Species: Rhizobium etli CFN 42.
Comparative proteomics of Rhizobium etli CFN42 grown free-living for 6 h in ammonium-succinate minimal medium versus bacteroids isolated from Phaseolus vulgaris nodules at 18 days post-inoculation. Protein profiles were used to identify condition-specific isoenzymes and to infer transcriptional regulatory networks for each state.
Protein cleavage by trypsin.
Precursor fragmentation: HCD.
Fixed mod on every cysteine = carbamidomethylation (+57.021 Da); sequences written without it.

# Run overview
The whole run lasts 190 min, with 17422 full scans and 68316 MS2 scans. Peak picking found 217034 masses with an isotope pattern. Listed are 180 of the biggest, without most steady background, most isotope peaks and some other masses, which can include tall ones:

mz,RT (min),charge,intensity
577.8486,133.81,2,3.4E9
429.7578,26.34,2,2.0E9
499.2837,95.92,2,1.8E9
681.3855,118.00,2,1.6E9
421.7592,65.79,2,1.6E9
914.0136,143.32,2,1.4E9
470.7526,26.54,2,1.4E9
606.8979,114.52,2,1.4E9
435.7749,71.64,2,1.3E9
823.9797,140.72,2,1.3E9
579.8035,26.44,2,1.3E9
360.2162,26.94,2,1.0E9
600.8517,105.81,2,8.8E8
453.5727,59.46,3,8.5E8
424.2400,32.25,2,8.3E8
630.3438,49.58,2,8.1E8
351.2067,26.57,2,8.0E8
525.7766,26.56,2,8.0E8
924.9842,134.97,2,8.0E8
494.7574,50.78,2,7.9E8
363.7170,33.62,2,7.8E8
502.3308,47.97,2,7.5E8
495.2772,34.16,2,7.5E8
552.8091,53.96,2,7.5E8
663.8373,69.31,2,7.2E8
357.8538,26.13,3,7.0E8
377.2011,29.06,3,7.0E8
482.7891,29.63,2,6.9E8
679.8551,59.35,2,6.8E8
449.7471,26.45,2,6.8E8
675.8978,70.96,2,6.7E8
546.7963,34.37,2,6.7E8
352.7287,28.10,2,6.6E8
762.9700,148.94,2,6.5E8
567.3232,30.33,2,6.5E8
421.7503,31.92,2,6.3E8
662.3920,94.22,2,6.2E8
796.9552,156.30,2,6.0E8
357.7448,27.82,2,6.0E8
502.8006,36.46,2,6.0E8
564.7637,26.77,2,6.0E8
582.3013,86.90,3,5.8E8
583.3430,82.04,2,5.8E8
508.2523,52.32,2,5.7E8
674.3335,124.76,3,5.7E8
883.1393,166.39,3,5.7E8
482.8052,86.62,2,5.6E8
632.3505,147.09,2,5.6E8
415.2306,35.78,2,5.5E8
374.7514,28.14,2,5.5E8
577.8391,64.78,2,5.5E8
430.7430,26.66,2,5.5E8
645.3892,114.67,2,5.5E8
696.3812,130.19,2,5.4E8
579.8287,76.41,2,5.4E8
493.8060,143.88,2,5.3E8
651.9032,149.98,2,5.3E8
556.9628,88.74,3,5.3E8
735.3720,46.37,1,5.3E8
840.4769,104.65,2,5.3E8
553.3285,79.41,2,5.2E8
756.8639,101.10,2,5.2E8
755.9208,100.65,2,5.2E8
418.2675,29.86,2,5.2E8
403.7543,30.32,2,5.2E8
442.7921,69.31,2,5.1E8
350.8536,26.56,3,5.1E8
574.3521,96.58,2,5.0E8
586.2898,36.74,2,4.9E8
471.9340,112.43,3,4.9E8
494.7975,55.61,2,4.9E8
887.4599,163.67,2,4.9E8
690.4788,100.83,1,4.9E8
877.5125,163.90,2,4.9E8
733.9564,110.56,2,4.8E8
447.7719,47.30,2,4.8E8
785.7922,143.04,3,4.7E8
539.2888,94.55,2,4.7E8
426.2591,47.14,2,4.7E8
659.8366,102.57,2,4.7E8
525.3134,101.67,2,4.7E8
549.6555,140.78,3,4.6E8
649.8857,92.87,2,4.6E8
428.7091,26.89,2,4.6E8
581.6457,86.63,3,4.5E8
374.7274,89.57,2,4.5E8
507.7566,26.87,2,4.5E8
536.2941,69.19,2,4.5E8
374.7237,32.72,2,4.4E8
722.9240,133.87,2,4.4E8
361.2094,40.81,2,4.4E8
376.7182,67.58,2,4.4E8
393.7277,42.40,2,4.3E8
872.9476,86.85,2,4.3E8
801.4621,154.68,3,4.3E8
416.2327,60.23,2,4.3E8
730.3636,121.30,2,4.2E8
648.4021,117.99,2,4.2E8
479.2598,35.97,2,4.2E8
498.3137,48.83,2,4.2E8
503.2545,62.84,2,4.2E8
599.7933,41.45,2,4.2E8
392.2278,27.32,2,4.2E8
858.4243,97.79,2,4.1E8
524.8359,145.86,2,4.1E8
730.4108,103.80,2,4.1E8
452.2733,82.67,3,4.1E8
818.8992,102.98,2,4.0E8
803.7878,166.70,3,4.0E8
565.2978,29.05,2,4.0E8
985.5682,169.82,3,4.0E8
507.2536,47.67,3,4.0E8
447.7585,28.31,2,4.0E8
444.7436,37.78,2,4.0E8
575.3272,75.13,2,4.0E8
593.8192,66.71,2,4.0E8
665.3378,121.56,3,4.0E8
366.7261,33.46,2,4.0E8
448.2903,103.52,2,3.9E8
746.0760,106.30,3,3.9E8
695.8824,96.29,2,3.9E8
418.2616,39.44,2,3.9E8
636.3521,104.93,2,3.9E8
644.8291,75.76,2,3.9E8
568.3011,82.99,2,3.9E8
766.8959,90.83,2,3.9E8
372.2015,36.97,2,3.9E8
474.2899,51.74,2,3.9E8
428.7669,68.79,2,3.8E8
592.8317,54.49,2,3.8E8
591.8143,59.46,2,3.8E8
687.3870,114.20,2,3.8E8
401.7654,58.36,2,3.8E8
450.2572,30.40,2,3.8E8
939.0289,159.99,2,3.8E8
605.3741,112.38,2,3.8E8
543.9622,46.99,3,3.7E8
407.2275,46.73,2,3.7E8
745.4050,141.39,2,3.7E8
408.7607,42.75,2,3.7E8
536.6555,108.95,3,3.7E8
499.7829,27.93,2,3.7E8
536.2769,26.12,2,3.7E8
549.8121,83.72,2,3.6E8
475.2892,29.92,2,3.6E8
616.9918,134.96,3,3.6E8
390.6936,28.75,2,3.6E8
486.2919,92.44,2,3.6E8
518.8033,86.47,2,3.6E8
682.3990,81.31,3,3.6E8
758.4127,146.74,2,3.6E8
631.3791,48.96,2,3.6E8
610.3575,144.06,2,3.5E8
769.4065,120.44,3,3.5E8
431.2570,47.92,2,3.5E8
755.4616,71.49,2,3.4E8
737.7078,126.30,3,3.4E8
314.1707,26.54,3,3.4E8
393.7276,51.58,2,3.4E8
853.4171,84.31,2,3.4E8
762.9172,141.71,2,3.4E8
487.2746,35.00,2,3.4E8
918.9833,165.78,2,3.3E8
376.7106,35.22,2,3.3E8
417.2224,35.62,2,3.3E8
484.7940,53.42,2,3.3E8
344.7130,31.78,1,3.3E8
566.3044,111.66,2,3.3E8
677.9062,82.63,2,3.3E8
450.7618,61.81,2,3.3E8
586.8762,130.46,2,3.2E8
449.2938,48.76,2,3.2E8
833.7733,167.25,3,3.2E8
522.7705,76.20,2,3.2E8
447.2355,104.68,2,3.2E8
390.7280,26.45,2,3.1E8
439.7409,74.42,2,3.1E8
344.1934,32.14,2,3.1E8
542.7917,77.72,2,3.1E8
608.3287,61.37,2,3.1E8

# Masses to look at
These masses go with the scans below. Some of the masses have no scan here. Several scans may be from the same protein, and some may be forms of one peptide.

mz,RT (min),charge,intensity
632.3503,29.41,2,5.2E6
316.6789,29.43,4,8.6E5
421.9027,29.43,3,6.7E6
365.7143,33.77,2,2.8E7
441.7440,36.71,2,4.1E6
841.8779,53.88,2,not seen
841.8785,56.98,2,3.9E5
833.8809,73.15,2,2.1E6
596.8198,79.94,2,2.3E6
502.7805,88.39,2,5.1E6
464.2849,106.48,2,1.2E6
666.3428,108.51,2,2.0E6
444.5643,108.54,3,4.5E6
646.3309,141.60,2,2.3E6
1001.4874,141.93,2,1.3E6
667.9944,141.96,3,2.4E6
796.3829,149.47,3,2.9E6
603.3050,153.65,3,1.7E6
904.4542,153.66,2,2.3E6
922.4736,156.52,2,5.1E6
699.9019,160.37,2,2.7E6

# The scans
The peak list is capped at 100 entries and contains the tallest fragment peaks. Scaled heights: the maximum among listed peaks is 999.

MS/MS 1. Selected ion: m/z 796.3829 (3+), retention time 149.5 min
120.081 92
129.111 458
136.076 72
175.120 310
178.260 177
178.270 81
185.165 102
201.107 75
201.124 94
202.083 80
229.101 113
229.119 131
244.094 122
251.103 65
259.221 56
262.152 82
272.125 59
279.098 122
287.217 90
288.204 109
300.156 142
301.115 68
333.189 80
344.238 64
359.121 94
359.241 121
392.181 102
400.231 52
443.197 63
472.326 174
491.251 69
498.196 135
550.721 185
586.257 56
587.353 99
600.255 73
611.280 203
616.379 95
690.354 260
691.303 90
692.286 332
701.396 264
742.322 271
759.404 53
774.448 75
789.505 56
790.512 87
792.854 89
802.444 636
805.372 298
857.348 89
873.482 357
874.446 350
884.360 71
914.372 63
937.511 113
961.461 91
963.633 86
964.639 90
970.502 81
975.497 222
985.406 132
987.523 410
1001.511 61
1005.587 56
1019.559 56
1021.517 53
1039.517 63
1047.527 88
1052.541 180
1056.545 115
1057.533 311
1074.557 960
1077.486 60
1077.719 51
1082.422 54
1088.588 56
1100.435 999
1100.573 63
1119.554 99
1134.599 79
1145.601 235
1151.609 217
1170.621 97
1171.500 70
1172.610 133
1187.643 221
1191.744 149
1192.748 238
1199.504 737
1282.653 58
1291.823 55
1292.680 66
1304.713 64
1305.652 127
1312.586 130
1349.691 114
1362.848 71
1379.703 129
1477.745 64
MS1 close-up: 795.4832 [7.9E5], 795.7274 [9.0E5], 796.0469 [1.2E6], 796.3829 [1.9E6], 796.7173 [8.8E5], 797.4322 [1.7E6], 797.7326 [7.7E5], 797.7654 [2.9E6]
Assigned peaks: 175.120 -> y1 | 201.124 -> int(IS) | 202.083 -> int(SN) | 229.119 -> int(DL) | 244.094 -> int(N(+0.98)GA) | 288.204 -> y2 | 300.156 -> int(DLA) | 359.121 -> int(N(+0.98)GAD) | 359.241 -> y3 | 472.326 -> y4 | 498.196 -> b5 | 550.721 -> b11^2 | 587.353 -> y5 | 600.255 -> b12^2 | 611.280 -> b6 | 691.303 -> b14-18^2 | 701.396 -> y6 | 742.322 -> b7 | 792.854 -> b16^2 | 802.444 -> y7 | 857.348 -> b8 | 873.482 -> y8 | 914.372 -> b9 | 970.502 -> y9-17 | 985.406 -> b10 | 987.523 -> y9 | 1056.545 -> y10-18 | 1057.533 -> y10-17 | 1074.557 -> y10 | 1082.422 -> b11-18 | 1100.435 -> b11 | 1170.621 -> y11-17 | 1187.643 -> y11 | 1199.504 -> b12 | 1312.586 -> b13
Putative IDs:
#1 DTSGHIMN(+0.98)GADVISNATNDLALR selected as M+1 | 90%
Protein: Methyl-accepting chemotaxis protein (mcpV1, Q2KD53)

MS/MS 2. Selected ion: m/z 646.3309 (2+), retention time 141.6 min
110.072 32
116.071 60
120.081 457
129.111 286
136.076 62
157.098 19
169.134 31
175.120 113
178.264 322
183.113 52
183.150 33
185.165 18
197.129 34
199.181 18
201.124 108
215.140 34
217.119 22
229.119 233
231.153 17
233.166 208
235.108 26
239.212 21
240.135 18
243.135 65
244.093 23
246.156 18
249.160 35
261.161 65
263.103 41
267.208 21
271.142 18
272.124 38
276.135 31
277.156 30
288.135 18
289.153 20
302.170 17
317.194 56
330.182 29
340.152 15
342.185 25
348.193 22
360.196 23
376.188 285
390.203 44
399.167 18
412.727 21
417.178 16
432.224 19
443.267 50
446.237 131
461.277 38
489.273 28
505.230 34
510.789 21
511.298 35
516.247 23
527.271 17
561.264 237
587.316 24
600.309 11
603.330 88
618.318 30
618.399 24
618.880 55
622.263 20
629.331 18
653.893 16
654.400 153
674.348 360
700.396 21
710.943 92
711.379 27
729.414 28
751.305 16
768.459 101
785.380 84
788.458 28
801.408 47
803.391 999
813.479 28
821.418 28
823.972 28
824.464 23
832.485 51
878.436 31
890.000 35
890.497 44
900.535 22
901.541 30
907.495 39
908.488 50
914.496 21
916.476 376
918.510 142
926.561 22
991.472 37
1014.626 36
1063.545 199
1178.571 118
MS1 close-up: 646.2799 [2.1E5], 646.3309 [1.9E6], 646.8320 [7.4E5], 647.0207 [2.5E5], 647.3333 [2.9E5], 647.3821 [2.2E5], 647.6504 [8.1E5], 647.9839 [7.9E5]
Assigned peaks: 120.081 -> immonium F | 175.120 -> y1 | 201.124 -> a2 | 215.140 -> int(IE-28) | 229.119 -> b2 | 233.166 -> int(FI-28) | 235.108 -> int(DF-28) | 243.135 -> int(IE) | 246.156 -> y2 | 261.161 -> int(FI) | 263.103 -> int(DF) | 272.124 -> int(EAA) | 317.194 -> y3 | 348.193 -> a3 | 376.188 -> b3 | 390.203 -> int(FIE) | 446.237 -> y4 | 461.277 -> a4 | 489.273 -> b4 | 505.230 -> int(DFIE) | 561.264 -> y5 | 600.309 -> b5-18 | 618.318 -> b5 | 674.348 -> y6 | 785.380 -> y7-18 | 803.391 -> y7 | 916.476 -> y8 | 1063.545 -> y9 | 1178.571 -> y10
Putative IDs:
#1 LDFIELDEAAR | 99%
Protein: Methyl-accepting chemotaxis protein (mcpV1, Q2KD53)

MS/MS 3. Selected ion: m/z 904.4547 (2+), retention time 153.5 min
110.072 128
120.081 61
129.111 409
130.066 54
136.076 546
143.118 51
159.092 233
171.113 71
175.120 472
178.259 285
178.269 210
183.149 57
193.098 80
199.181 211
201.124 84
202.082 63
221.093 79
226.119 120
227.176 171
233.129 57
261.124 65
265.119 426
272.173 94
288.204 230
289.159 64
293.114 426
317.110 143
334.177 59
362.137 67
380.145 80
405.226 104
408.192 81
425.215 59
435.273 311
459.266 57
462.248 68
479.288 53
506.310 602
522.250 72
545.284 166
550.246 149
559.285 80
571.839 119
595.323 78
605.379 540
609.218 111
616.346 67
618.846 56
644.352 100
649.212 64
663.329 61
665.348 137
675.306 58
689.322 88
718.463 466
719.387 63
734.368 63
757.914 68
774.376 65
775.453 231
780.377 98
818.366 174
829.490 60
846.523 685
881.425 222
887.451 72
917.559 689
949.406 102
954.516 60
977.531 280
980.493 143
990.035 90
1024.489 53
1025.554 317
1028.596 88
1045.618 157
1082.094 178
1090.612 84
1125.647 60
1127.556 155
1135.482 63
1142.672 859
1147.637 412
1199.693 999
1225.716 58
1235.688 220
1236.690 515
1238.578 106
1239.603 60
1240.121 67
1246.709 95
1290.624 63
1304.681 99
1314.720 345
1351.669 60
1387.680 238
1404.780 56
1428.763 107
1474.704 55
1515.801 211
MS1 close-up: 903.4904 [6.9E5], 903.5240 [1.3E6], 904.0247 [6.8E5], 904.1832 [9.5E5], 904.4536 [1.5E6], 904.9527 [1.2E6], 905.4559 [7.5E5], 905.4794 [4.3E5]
Assigned peaks: 120.081 -> immonium F | 136.076 -> immonium Y | 143.118 -> int(VA-28) | 171.113 -> int(VA) | 175.120 -> y1 | 202.082 -> int(SN) | 226.119 -> int(PQ) | 265.119 -> a2 | 288.204 -> y2 | 293.114 -> b2 | 317.110 -> int(SND) | 362.137 -> b3-18 | 380.145 -> b3 | 425.215 -> int(PQAQ) | 435.273 -> y3 | 506.310 -> y4 | 571.839 -> y10^2 | 605.379 -> y5 | 609.218 -> b5 | 649.212 -> b6-17 | 718.463 -> y6 | 829.490 -> y7-17 | 846.523 -> y7 | 917.559 -> y8 | 1028.596 -> y9-17 | 1045.618 -> y9 | 1125.647 -> y10-17 | 1142.672 -> y10 | 1199.693 -> y11 | 1314.720 -> y12 | 1428.763 -> y13 | 1515.801 -> y14
Putative IDs:
#1 YESNDGPQAQIVAFLR | 99%
Protein: Plasmid partitioning protein RepAc (repAc, Q2K1S4)

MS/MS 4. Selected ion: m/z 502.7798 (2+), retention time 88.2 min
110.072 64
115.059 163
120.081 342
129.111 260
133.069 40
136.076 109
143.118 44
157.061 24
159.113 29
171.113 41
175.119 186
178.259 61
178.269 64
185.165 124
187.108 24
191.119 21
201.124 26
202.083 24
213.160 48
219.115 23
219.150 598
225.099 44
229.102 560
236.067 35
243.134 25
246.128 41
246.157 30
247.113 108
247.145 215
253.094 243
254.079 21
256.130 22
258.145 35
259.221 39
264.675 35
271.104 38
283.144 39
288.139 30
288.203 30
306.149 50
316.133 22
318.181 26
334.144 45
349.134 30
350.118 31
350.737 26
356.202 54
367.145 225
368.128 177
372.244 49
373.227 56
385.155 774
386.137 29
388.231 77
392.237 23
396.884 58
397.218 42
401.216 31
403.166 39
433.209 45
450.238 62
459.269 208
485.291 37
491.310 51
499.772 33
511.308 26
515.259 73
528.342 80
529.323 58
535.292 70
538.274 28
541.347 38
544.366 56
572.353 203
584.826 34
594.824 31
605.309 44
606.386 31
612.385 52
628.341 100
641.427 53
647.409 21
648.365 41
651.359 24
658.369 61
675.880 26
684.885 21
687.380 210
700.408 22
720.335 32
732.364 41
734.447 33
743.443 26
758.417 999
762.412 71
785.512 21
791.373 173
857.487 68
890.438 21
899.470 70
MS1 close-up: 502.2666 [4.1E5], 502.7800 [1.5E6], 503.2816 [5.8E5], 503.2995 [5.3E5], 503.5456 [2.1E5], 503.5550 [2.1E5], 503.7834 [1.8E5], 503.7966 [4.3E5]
Assigned peaks: 120.081 -> immonium F | 175.119 -> y1 | 219.150 -> a2 | 246.157 -> y2 | 247.145 -> b2 | 318.181 -> b3 | 388.231 -> y4 | 433.209 -> b4 | 459.269 -> y5 | 572.353 -> y6 | 687.380 -> y7 | 758.417 -> y8 | 857.487 -> y9
Putative IDs:
#1 FVADIAAAAR | 99%
Protein: Methyl-accepting chemotaxis protein (mcpV1, Q2KD53)

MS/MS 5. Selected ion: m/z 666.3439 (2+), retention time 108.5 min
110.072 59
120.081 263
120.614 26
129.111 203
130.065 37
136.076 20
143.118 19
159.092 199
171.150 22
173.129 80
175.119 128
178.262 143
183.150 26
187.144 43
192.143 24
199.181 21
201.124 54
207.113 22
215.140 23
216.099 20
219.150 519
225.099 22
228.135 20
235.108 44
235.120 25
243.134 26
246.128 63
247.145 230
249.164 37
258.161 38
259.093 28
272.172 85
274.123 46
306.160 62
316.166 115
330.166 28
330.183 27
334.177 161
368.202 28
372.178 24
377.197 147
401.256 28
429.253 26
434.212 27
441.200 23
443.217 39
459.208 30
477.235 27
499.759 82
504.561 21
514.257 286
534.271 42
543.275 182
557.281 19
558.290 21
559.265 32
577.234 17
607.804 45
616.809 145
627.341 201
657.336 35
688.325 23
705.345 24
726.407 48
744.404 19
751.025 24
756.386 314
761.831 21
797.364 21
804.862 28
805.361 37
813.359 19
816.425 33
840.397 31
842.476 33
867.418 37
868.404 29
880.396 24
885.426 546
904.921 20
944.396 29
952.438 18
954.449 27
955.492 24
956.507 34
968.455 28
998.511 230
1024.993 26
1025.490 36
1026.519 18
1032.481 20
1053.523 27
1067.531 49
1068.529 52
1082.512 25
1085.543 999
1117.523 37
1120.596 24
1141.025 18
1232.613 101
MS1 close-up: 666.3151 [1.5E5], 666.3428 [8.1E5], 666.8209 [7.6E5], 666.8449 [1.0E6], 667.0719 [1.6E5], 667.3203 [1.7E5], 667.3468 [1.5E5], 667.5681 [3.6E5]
Assigned peaks: 110.072 -> immonium H | 120.081 -> immonium F | 173.129 -> int(SL-28) | 175.119 -> y1 | 201.124 -> int(SL) | 207.113 -> int(FS-28) | 215.140 -> int(LE-28) | 219.150 -> a2 | 235.108 -> int(FS) | 243.134 -> int(LE) | 247.145 -> b2 | 259.093 -> int(EE) | 306.160 -> y2 | 316.166 -> b3-18 | 330.166 -> int(SLE) | 334.177 -> b3 | 372.178 -> int(LEE) | 377.197 -> y3 | 429.253 -> b4-18 | 434.212 -> y7-18^2 | 443.217 -> y7^2 | 459.208 -> int(SLEE) | 477.235 -> int(FSLE) | 499.759 -> y8^2 | 514.257 -> y4 | 534.271 -> y9-18^2 | 543.275 -> y9^2 | 558.290 -> b5-18 | 607.804 -> y10-18^2 | 616.809 -> y10^2 | 627.341 -> y5 | 657.336 -> precursor-18^2 | 705.345 -> b6 | 756.386 -> y6 | 867.418 -> y7-18 | 868.404 -> y7-17 | 885.426 -> y7 | 955.492 -> b8 | 998.511 -> y8 | 1026.519 -> b9 | 1067.531 -> y9-18 | 1068.529 -> y9-18 M+1 | 1085.543 -> y9 | 1232.613 -> y10
Putative IDs:
#1 VFSLEEIHAMR | 99%
Protein: Plasmid partitioning protein RepAc (repAc, Q2K1S4)

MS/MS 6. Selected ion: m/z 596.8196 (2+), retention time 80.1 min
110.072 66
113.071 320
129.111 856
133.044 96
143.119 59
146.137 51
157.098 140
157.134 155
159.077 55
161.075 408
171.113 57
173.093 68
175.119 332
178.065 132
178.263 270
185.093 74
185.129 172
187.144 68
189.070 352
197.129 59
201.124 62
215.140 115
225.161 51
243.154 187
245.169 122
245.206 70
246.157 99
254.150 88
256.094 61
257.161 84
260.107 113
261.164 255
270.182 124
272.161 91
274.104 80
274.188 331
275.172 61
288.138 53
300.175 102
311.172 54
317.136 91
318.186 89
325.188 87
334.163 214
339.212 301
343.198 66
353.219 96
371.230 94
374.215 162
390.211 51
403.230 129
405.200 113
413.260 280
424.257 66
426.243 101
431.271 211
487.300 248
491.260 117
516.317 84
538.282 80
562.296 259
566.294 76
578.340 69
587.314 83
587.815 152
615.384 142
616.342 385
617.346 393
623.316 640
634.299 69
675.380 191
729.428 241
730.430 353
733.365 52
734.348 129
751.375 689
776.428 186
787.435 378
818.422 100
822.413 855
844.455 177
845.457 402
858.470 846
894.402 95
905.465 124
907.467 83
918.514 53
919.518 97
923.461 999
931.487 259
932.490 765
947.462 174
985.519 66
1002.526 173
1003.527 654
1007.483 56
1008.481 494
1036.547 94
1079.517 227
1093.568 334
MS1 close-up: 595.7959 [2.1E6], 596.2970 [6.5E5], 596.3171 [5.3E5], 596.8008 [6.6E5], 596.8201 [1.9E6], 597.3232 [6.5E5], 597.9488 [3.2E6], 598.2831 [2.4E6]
Assigned peaks: 157.098 -> b2 | 175.119 -> y1 | 254.150 -> int(GLT-18) | 257.161 -> y2-17 | 270.182 -> b3 | 272.161 -> int(GLT) | 274.188 -> y2 | 343.198 -> int(GLTA) | 353.219 -> b4-18 | 371.230 -> b4 | 403.230 -> y3 | 424.257 -> b5-18 | 538.282 -> y10-18^2 | 566.294 -> y4 | 587.815 -> precursor-18^2 | 623.316 -> y5 | 733.365 -> y6-18 | 734.348 -> y6-17 | 751.375 -> y6 | 822.413 -> y7 | 923.461 -> y8 | 1036.547 -> y9 | 1093.568 -> y10
Putative IDs:
#1 VGLTAQGYEVR | 99%
Protein: Two-component response regulator protein (Probably regulates osmosensitive potassium channel) (kdpE, Q2K0Q1)
Apparently also in the isolation window: GMASDIEIQAR, charge 2, m/z 595.80; its peaks: 189.070 -> b2 | 246.157 -> y2 | 260.107 -> b3 | 374.215 -> y3 | 487.300 -> y4 | 616.342 -> y5 | 729.428 -> y6 | 844.455 -> y7 | 931.487 -> y8 | 1002.526 -> y9

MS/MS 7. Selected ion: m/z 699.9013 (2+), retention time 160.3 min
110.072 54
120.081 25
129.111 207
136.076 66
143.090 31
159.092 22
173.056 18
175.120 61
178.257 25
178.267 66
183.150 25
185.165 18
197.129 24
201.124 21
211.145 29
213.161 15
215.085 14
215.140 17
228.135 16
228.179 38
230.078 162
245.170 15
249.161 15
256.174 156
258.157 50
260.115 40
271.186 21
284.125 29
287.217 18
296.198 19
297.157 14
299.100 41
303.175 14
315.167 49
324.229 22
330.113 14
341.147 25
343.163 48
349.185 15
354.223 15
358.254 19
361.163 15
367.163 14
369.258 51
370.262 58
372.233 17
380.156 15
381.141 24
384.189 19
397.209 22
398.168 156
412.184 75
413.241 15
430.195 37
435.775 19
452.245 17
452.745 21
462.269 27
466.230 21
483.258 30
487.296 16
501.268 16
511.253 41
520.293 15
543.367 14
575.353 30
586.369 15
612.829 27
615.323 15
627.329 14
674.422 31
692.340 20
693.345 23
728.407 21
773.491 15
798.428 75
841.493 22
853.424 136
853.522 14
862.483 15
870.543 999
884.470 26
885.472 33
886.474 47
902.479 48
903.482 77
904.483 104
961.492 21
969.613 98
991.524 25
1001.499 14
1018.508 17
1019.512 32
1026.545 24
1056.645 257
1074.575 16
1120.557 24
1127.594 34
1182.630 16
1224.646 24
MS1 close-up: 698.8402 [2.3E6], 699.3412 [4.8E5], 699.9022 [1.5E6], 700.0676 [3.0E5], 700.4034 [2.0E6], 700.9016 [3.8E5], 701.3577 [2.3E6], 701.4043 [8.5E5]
Assigned peaks: 173.056 -> b2 | 175.120 -> y1 | 185.165 -> int(VI-28) | 197.129 -> int(VP) | 201.124 -> int(LS) | 213.161 -> int(VI) | 228.135 -> int(GGL) | 230.078 -> b3 | 296.198 -> int(VPV) | 315.167 -> a4 | 343.163 -> b4 | 349.185 -> y3 | 412.184 -> b5-18 | 430.195 -> b5 | 435.775 -> y8^2 | 462.269 -> y4 | 511.253 -> b6-18 | 575.353 -> y5 | 674.422 -> y6 | 773.491 -> y7 | 853.522 -> y8-17 | 870.543 -> y8 | 969.613 -> y9 | 1056.645 -> y10
Putative IDs:
#1 DGGLSVPVVILSSR | 99%
Protein: Two-component response regulator protein (Probably regulates osmosensitive potassium channel) (kdpE, Q2K0Q1)

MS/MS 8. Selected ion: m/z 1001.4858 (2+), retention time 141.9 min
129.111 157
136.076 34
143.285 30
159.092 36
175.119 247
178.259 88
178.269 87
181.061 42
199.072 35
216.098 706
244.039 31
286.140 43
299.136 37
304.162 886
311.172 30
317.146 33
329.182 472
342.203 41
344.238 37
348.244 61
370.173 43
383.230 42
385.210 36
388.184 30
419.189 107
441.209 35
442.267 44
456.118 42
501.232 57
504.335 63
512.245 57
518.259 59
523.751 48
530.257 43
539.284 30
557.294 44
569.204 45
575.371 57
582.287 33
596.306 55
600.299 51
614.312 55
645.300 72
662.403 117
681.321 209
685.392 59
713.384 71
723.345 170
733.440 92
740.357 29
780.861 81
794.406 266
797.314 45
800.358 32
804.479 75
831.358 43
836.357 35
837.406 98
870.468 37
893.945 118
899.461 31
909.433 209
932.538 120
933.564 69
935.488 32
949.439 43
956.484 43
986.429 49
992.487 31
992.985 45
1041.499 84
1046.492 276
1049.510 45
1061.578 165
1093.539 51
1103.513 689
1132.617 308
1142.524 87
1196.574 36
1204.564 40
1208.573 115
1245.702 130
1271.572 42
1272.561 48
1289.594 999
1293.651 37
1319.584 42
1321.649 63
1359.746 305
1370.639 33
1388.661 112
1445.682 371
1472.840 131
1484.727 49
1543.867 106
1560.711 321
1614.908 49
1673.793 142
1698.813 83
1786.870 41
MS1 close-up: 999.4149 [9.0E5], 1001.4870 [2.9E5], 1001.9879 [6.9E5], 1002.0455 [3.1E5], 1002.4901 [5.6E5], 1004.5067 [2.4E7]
Assigned peaks: 136.076 -> immonium Y | 159.092 -> immonium W | 175.119 -> y1 | 199.072 -> b2-17 | 216.098 -> b2 | 286.140 -> int(LDG) | 304.162 -> y2 | 311.172 -> b3-18 | 329.182 -> b3 | 342.203 -> int(LLD) | 385.210 -> int(LDGV) | 419.189 -> y3 | 442.267 -> b4 | 501.232 -> y4-17 | 518.259 -> y4 | 523.751 -> y8^2 | 539.284 -> b5-18 | 557.294 -> b5 | 596.306 -> b6-18 | 614.312 -> b6 | 645.300 -> y10^2 | 681.321 -> y5 | 685.392 -> a7 | 713.384 -> b7 | 723.345 -> y12^2 | 780.861 -> y13^2 | 794.406 -> y6 | 837.406 -> y14^2 | 893.945 -> y15^2 | 899.461 -> b8 | 909.433 -> y7 | 956.484 -> b9 | 992.487 -> precursor-18^2 | 992.985 -> precursor-18^2 M+1 | 1046.492 -> y8 | 1093.539 -> b10 | 1103.513 -> y9 | 1208.573 -> b11 | 1271.572 -> y10-18 | 1272.561 -> y10-17 | 1289.594 -> y10 | 1321.649 -> b12 | 1370.639 -> y11-18 | 1388.661 -> y11 | 1445.682 -> y12 | 1484.727 -> b13 | 1560.711 -> y13 | 1673.793 -> y14 | 1698.813 -> b15 | 1786.870 -> y15
Putative IDs:
#1 SQLLDGVWGHDIYVDER | 99%
Protein: Phosphate regulon transcriptional regulatory protein PhoB (phoB, Q2KCV3)

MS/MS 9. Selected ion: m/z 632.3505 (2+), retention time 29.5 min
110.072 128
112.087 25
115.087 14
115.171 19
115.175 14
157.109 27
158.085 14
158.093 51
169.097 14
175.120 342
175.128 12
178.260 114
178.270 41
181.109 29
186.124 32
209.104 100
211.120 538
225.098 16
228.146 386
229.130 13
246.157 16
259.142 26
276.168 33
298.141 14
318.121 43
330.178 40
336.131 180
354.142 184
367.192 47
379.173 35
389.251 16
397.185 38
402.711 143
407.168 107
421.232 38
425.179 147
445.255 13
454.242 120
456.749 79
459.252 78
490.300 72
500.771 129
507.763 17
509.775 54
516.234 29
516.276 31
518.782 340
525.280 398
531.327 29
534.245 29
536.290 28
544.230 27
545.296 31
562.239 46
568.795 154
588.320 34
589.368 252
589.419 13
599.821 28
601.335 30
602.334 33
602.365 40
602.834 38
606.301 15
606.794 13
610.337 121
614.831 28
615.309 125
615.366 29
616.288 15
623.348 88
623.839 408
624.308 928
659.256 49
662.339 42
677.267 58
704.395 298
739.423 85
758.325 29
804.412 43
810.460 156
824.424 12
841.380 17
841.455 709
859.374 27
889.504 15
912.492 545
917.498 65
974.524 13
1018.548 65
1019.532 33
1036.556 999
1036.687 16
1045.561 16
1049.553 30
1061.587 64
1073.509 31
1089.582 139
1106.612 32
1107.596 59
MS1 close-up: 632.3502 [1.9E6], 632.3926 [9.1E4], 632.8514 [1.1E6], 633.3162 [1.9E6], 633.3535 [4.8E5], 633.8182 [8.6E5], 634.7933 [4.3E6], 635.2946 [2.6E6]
Assigned peaks: 110.072 -> immonium H | 112.087 -> immonium R-17 | 157.109 -> y1-18 | 158.093 -> y1-17 | 175.120 -> y1 | 181.109 -> int(AH-28) | 209.104 -> int(AH) | 211.120 -> b2-17 | 228.146 -> b2 | 229.130 -> y2-17 | 246.157 -> y2 | 298.141 -> int(PEA) | 330.178 -> y3-17 | 367.192 -> b7^2 | 402.711 -> b8^2 | 454.242 -> b4 | 459.252 -> b9^2 | 500.771 -> b10-18^2 | 509.775 -> b10^2 | 518.782 -> y10^2 | 525.280 -> b5 | 531.327 -> y5 | 536.290 -> b11-18^2 | 545.296 -> b11^2 | 588.320 -> y11-17^2 | 602.365 -> y6 | 623.348 -> precursor-18^2 | 623.839 -> precursor-17^2 | 662.339 -> b6 | 739.423 -> y7 | 804.412 -> b8 | 810.460 -> y8 | 889.504 -> a9 | 917.498 -> b9 | 1018.548 -> b10 | 1019.532 -> y10-17 | 1036.556 -> y10 | 1061.587 -> a11 | 1089.582 -> b11
Putative IDs:
#1 ARPEAHAAITAR | 99%
Protein: Methyl-accepting chemotaxis protein (mcpV1, Q2KD53)
Apparently also in the isolation window: ESHAHDVTITR, charge 2, m/z 633.32; its peaks: 276.168 -> y2 | 354.142 -> b3 | 389.251 -> y3 | 425.179 -> b4 | 490.300 -> y4 | 562.239 -> b5 | 589.368 -> y5 | 677.267 -> b6 | 704.395 -> y6 | 841.455 -> y7 | 912.492 -> y8 | 1049.553 -> y9

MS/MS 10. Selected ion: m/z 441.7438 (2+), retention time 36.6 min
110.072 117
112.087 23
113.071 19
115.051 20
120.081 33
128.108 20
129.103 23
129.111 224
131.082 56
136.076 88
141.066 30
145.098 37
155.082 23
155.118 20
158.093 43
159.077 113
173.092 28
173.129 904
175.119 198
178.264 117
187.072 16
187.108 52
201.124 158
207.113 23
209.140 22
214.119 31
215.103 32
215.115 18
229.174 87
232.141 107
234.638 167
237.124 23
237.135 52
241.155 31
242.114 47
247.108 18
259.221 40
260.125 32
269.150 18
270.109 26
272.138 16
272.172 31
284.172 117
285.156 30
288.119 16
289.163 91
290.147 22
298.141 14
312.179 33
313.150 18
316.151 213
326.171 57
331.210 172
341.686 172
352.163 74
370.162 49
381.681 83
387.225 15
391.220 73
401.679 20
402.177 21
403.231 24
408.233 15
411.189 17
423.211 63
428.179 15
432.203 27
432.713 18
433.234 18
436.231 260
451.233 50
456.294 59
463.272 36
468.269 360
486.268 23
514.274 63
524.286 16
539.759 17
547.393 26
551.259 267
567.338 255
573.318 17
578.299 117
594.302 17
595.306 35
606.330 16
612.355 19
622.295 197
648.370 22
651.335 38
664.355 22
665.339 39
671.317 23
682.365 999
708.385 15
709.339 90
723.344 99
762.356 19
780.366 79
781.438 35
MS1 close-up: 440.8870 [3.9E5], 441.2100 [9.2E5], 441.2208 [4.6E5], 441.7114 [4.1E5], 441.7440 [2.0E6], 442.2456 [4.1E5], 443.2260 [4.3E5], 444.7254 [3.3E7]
Assigned peaks: 110.072 -> immonium H | 112.087 -> immonium R-17 | 158.093 -> y1-17 | 173.129 -> a2 | 175.119 -> y1 | 187.108 -> int(VD-28) | 201.124 -> b2 | 209.140 -> int(VH-28) | 215.103 -> int(VD) | 215.115 -> y2-17 | 232.141 -> y2 | 234.638 -> y4^2 | 237.135 -> int(VH) | 284.172 -> y5^2 | 298.141 -> b3-18 | 316.151 -> b3 | 331.210 -> y3 | 341.686 -> y6^2 | 352.163 -> int(DVH) | 391.220 -> y7^2 | 433.234 -> precursor-17^2 | 451.233 -> int(VDVH) | 468.269 -> y4 | 567.338 -> y5 | 664.355 -> y6-18 | 665.339 -> y6-17 | 682.365 -> y6 | 781.438 -> y7
Putative IDs:
#1 TVDVHVGR | 99%
Protein: Phosphate regulon transcriptional regulatory protein PhoB (phoB, Q2KCV3)

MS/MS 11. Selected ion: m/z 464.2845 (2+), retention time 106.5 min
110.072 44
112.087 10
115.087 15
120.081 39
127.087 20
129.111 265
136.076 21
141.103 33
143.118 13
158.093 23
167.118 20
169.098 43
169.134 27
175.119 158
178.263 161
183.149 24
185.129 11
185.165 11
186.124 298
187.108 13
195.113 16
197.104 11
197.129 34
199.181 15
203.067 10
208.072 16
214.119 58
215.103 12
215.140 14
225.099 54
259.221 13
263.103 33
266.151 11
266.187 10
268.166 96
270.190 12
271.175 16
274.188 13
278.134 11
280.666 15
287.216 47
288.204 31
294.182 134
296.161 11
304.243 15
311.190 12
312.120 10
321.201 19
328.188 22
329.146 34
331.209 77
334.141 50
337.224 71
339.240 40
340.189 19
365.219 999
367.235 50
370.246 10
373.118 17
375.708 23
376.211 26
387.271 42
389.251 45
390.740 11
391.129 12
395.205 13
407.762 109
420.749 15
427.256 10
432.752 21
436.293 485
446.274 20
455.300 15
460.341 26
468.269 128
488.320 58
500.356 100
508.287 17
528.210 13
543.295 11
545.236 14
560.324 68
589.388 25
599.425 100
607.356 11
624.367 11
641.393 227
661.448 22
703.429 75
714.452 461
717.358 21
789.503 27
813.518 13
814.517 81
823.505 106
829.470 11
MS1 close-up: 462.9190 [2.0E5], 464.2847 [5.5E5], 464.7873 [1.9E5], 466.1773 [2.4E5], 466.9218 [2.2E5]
Assigned peaks: 112.087 -> immonium R-17 | 158.093 -> y1-17 | 175.119 -> y1 | 186.124 -> a2 | 214.119 -> b2 | 271.175 -> y2-17 | 288.204 -> y2 | 312.120 -> b3-17 | 328.188 -> int(DVL) | 329.146 -> b3 | 370.246 -> y3-17 | 387.271 -> y3 | 427.256 -> int(VDVL) | 500.356 -> y4 | 599.425 -> y5 | 714.452 -> y6 | 813.518 -> y7
Putative IDs:
#1 NVDVLVLR | 99%
Protein: Two-component response regulator protein (drrA, Q2K8C4)

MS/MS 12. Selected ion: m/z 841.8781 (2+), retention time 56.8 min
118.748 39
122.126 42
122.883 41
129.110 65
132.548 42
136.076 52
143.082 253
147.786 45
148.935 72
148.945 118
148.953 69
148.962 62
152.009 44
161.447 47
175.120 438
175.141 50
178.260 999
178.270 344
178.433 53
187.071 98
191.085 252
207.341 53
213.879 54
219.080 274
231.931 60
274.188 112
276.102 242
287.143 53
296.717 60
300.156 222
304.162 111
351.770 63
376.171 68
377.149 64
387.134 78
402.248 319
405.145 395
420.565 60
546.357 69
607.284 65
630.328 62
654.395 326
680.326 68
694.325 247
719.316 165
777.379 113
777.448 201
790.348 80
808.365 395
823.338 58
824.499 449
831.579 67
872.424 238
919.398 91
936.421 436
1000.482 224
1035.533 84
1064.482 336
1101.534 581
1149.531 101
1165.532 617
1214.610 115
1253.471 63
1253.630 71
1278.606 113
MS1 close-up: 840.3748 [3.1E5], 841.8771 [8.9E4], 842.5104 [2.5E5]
Assigned peaks: 175.120 -> y1 | 191.085 -> a2 | 219.080 -> b2 | 276.102 -> b3 | 300.156 -> int(GEI) | 304.162 -> y2 | 377.149 -> a4 | 387.134 -> b4-18 | 405.145 -> b4 | 607.284 -> y5 | 694.325 -> y6 | 790.348 -> y7-18 | 808.365 -> y7 | 872.424 -> y8-64 | 919.398 -> y8-17 | 936.421 -> y8 | 1000.482 -> y9-64 | 1064.482 -> y9 | 1101.534 -> y10-64 | 1165.532 -> y10 | 1214.610 -> y11-64 | 1278.606 -> y11
Putative IDs:
#1 SMGEITQQNSGM(+15.99)VER | 99%
Protein: Methyl-accepting chemotaxis protein (mcpV1, Q2KD53)

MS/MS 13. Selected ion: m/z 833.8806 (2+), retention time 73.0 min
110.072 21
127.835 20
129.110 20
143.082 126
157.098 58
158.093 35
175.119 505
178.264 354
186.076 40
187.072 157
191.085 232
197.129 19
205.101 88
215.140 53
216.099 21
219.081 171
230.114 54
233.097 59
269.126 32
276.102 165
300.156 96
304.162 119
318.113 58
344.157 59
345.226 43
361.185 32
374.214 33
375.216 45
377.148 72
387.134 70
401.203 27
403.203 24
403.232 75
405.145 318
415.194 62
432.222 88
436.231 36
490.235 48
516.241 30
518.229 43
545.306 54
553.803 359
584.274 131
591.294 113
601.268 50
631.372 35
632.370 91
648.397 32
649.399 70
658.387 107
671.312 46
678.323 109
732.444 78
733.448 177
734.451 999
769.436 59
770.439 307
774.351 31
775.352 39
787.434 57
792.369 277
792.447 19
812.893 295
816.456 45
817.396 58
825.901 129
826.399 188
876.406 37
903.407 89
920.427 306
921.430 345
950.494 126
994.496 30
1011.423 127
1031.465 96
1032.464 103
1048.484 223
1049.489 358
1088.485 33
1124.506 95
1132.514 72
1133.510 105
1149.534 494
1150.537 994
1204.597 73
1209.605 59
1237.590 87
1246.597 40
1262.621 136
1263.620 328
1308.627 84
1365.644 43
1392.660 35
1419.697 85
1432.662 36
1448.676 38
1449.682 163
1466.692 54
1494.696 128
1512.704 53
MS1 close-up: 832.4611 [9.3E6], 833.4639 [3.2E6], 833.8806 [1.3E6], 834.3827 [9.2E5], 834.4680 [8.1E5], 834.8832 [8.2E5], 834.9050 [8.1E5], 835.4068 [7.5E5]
Compared with scan 12, the neutral mass is about 16.00 Da lighter. Recurring here: scan 12's b2, b3, b4, y1 and y2. Shifted by that mass: that scan's y5 to 591.294, y6 to 678.323, y7 to 792.369, y8 to 920.427, y9 to 1048.484.
Assigned peaks: 158.093 -> y1-17 | 175.119 -> y1 | 191.085 -> a2 | 219.081 -> b2 | 276.102 -> b3 | 300.156 -> int(GEI) | 304.162 -> y2 | 318.113 -> int(MGE) | 377.148 -> a4 | 387.134 -> b4-18 | 401.203 -> int(GEIT) | 403.232 -> y3 | 405.145 -> b4 | 490.235 -> a5 | 518.229 -> b5 | 591.294 -> y5 | 601.268 -> b6-18 | 678.323 -> y6 | 774.351 -> y7-18 | 792.369 -> y7 | 903.407 -> y8-17 | 920.427 -> y8 | 921.430 -> y8 M+1 | 1031.465 -> y9-17 | 1032.464 -> y9-17 M+1 | 1048.484 -> y9 | 1132.514 -> y10-17 | 1149.534 -> y10 | 1262.621 -> y11 | 1448.676 -> y13
Putative IDs:
#1 SMGEITQQNSGMVER | 99%
Protein: Methyl-accepting chemotaxis protein (mcpV1, Q2KD53)

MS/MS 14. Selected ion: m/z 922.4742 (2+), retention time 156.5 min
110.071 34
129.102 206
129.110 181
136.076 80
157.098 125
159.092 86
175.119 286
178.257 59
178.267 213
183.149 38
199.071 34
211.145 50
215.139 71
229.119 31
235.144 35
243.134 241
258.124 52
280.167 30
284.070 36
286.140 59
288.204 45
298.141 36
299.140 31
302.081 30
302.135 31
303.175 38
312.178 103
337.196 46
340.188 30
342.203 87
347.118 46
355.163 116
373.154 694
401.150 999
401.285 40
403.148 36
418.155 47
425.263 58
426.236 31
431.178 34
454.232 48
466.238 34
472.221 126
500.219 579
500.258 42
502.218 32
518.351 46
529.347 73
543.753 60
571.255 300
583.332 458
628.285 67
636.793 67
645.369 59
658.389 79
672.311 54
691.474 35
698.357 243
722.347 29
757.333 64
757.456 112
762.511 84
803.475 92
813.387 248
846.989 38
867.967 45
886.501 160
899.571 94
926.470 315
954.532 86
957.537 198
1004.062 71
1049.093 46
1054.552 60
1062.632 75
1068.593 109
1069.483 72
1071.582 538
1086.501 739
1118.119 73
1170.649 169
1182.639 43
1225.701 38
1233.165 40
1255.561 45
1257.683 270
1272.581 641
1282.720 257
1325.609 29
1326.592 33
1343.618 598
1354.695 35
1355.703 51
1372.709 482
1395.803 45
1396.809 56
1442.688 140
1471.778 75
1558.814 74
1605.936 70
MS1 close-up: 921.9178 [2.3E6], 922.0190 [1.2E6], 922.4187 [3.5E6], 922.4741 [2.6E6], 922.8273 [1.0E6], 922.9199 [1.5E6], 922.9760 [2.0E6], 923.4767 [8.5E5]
Assigned peaks: 129.102 -> a2 | 157.098 -> b2 | 175.119 -> y1 | 286.140 -> b3 | 288.204 -> y2 | 302.135 -> int(SVD) | 355.163 -> b4-18 | 401.285 -> y3 | 431.178 -> int(ESVD) | 454.232 -> b5-18 | 529.347 -> y4 | 658.389 -> y5 | 757.456 -> y6 | 886.501 -> y7 | 957.537 -> y8 | 1054.552 -> y9-17 | 1069.483 -> b11-18 | 1071.582 -> y9 | 1170.649 -> y10 | 1257.683 -> y11 | 1354.695 -> y12-18 | 1355.703 -> y12-18 M+1 | 1372.709 -> y12 | 1471.778 -> y13 | 1558.814 -> y14
Putative IDs:
#1 GVESVDSVNAEVEQLIR | 99%
Protein: Plasmid partitioning protein RepAc (repAc, Q2K1S4)

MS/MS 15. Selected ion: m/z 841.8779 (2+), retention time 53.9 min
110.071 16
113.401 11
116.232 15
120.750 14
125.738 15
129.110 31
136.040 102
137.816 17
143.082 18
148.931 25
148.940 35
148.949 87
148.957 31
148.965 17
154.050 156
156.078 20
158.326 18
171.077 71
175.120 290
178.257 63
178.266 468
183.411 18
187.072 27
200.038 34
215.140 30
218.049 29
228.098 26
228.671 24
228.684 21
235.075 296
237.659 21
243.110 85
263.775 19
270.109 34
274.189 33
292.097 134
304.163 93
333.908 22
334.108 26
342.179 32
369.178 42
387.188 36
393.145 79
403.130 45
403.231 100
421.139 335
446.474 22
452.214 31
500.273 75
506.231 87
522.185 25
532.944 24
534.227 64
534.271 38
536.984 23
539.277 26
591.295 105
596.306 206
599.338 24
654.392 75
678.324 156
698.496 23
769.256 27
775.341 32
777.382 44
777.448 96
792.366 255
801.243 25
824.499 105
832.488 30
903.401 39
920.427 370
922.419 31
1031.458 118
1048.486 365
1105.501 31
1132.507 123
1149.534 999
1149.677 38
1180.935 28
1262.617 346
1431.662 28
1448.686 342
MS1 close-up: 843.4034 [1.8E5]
Relative to scan 13, the neutral mass is about 15.99 Da heavier. Recurring here: that scan's y5, y6, y7, y8, y9, y10, y11 and y13. Moved by the same mass: that scan's b2 to 235.075, b3 to 292.097, b4 to 421.139, b5 to 534.227.
Assigned peaks: 171.077 -> b2-64 | 175.120 -> y1 | 187.072 -> int(GE) | 215.140 -> int(IT) | 228.098 -> b3-64 | 235.075 -> b2 | 243.110 -> int(QN) | 292.097 -> b3 | 304.163 -> y2 | 334.108 -> int(M(+15.99)GE) | 393.145 -> a4 | 403.130 -> b4-18 | 403.231 -> y3 | 421.139 -> b4 | 506.231 -> a5 | 534.227 -> b5 | 534.271 -> y4 | 591.295 -> y5 | 678.324 -> y6 | 775.341 -> y7-17 | 792.366 -> y7 | 903.401 -> y8-17 | 920.427 -> y8 | 1031.458 -> y9-17 | 1048.486 -> y9 | 1132.507 -> y10-17 | 1149.534 -> y10 | 1262.617 -> y11 | 1431.662 -> y13-17 | 1448.686 -> y13
Putative IDs:
#1 SM(+15.99)GEITQQNSGMVER | 99%
Protein: Methyl-accepting chemotaxis protein (mcpV1, Q2KD53)

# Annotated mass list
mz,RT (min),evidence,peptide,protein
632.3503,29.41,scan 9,ARPEAHAAITAR,mcpV1
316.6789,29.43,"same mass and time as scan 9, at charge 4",ARPEAHAAITAR,mcpV1
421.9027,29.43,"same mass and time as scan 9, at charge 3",ARPEAHAAITAR,mcpV1
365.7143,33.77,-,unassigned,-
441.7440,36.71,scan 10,TVDVHVGR,phoB
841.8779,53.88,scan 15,SM(+15.99)GEITQQNSGMVER,mcpV1
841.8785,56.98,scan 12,SMGEITQQNSGM(+15.99)VER,mcpV1
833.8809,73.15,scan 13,SMGEITQQNSGMVER,mcpV1
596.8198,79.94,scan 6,VGLTAQGYEVR,kdpE
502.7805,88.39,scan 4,FVADIAAAAR,mcpV1
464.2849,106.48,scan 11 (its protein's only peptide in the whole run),NVDVLVLR,drrA (rests on one peptide)
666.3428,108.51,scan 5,VFSLEEIHAMR,repAc
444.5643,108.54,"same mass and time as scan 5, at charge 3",VFSLEEIHAMR,repAc
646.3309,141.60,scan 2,LDFIELDEAAR,mcpV1
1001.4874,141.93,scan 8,SQLLDGVWGHDIYVDER,phoB
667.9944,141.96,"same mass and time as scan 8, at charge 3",SQLLDGVWGHDIYVDER,phoB
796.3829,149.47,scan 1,DTSGHIMN(+0.98)GADVISNATNDLALR selected as M+1,mcpV1
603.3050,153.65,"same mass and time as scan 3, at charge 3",YESNDGPQAQIVAFLR,repAc
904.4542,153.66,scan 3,YESNDGPQAQIVAFLR,repAc
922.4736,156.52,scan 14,GVESVDSVNAEVEQLIR,repAc
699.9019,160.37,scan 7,DGGLSVPVVILSSR,kdpE

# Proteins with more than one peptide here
- Scans 1, 2, 4, 9, 12, 13 and 15: 5 peptides of Methyl-accepting chemotaxis protein (mcpV1, Q2KD53). These scans cover residues 39-49, 264-286, 447-456, 471-485 and 509-520 of its 523 residues.
- Scans 3, 5 and 14: 3 peptides of Plasmid partitioning protein RepAc (repAc, Q2K1S4). These scans cover residues 90-100, 324-339 and 383-399 of its 405 residues.
- Scans 6 and 7: 2 peptides of Two-component response regulator protein (Probably regulates osmosensitive potassium channel) (kdpE, Q2K0Q1). These scans cover residues 23-33 and 73-86 of its 230 residues.
- Scans 8 and 10: 2 peptides of Phosphate regulon transcriptional regulatory protein PhoB (phoB, Q2KCV3). These scans cover residues 177-201 of its 227 residues.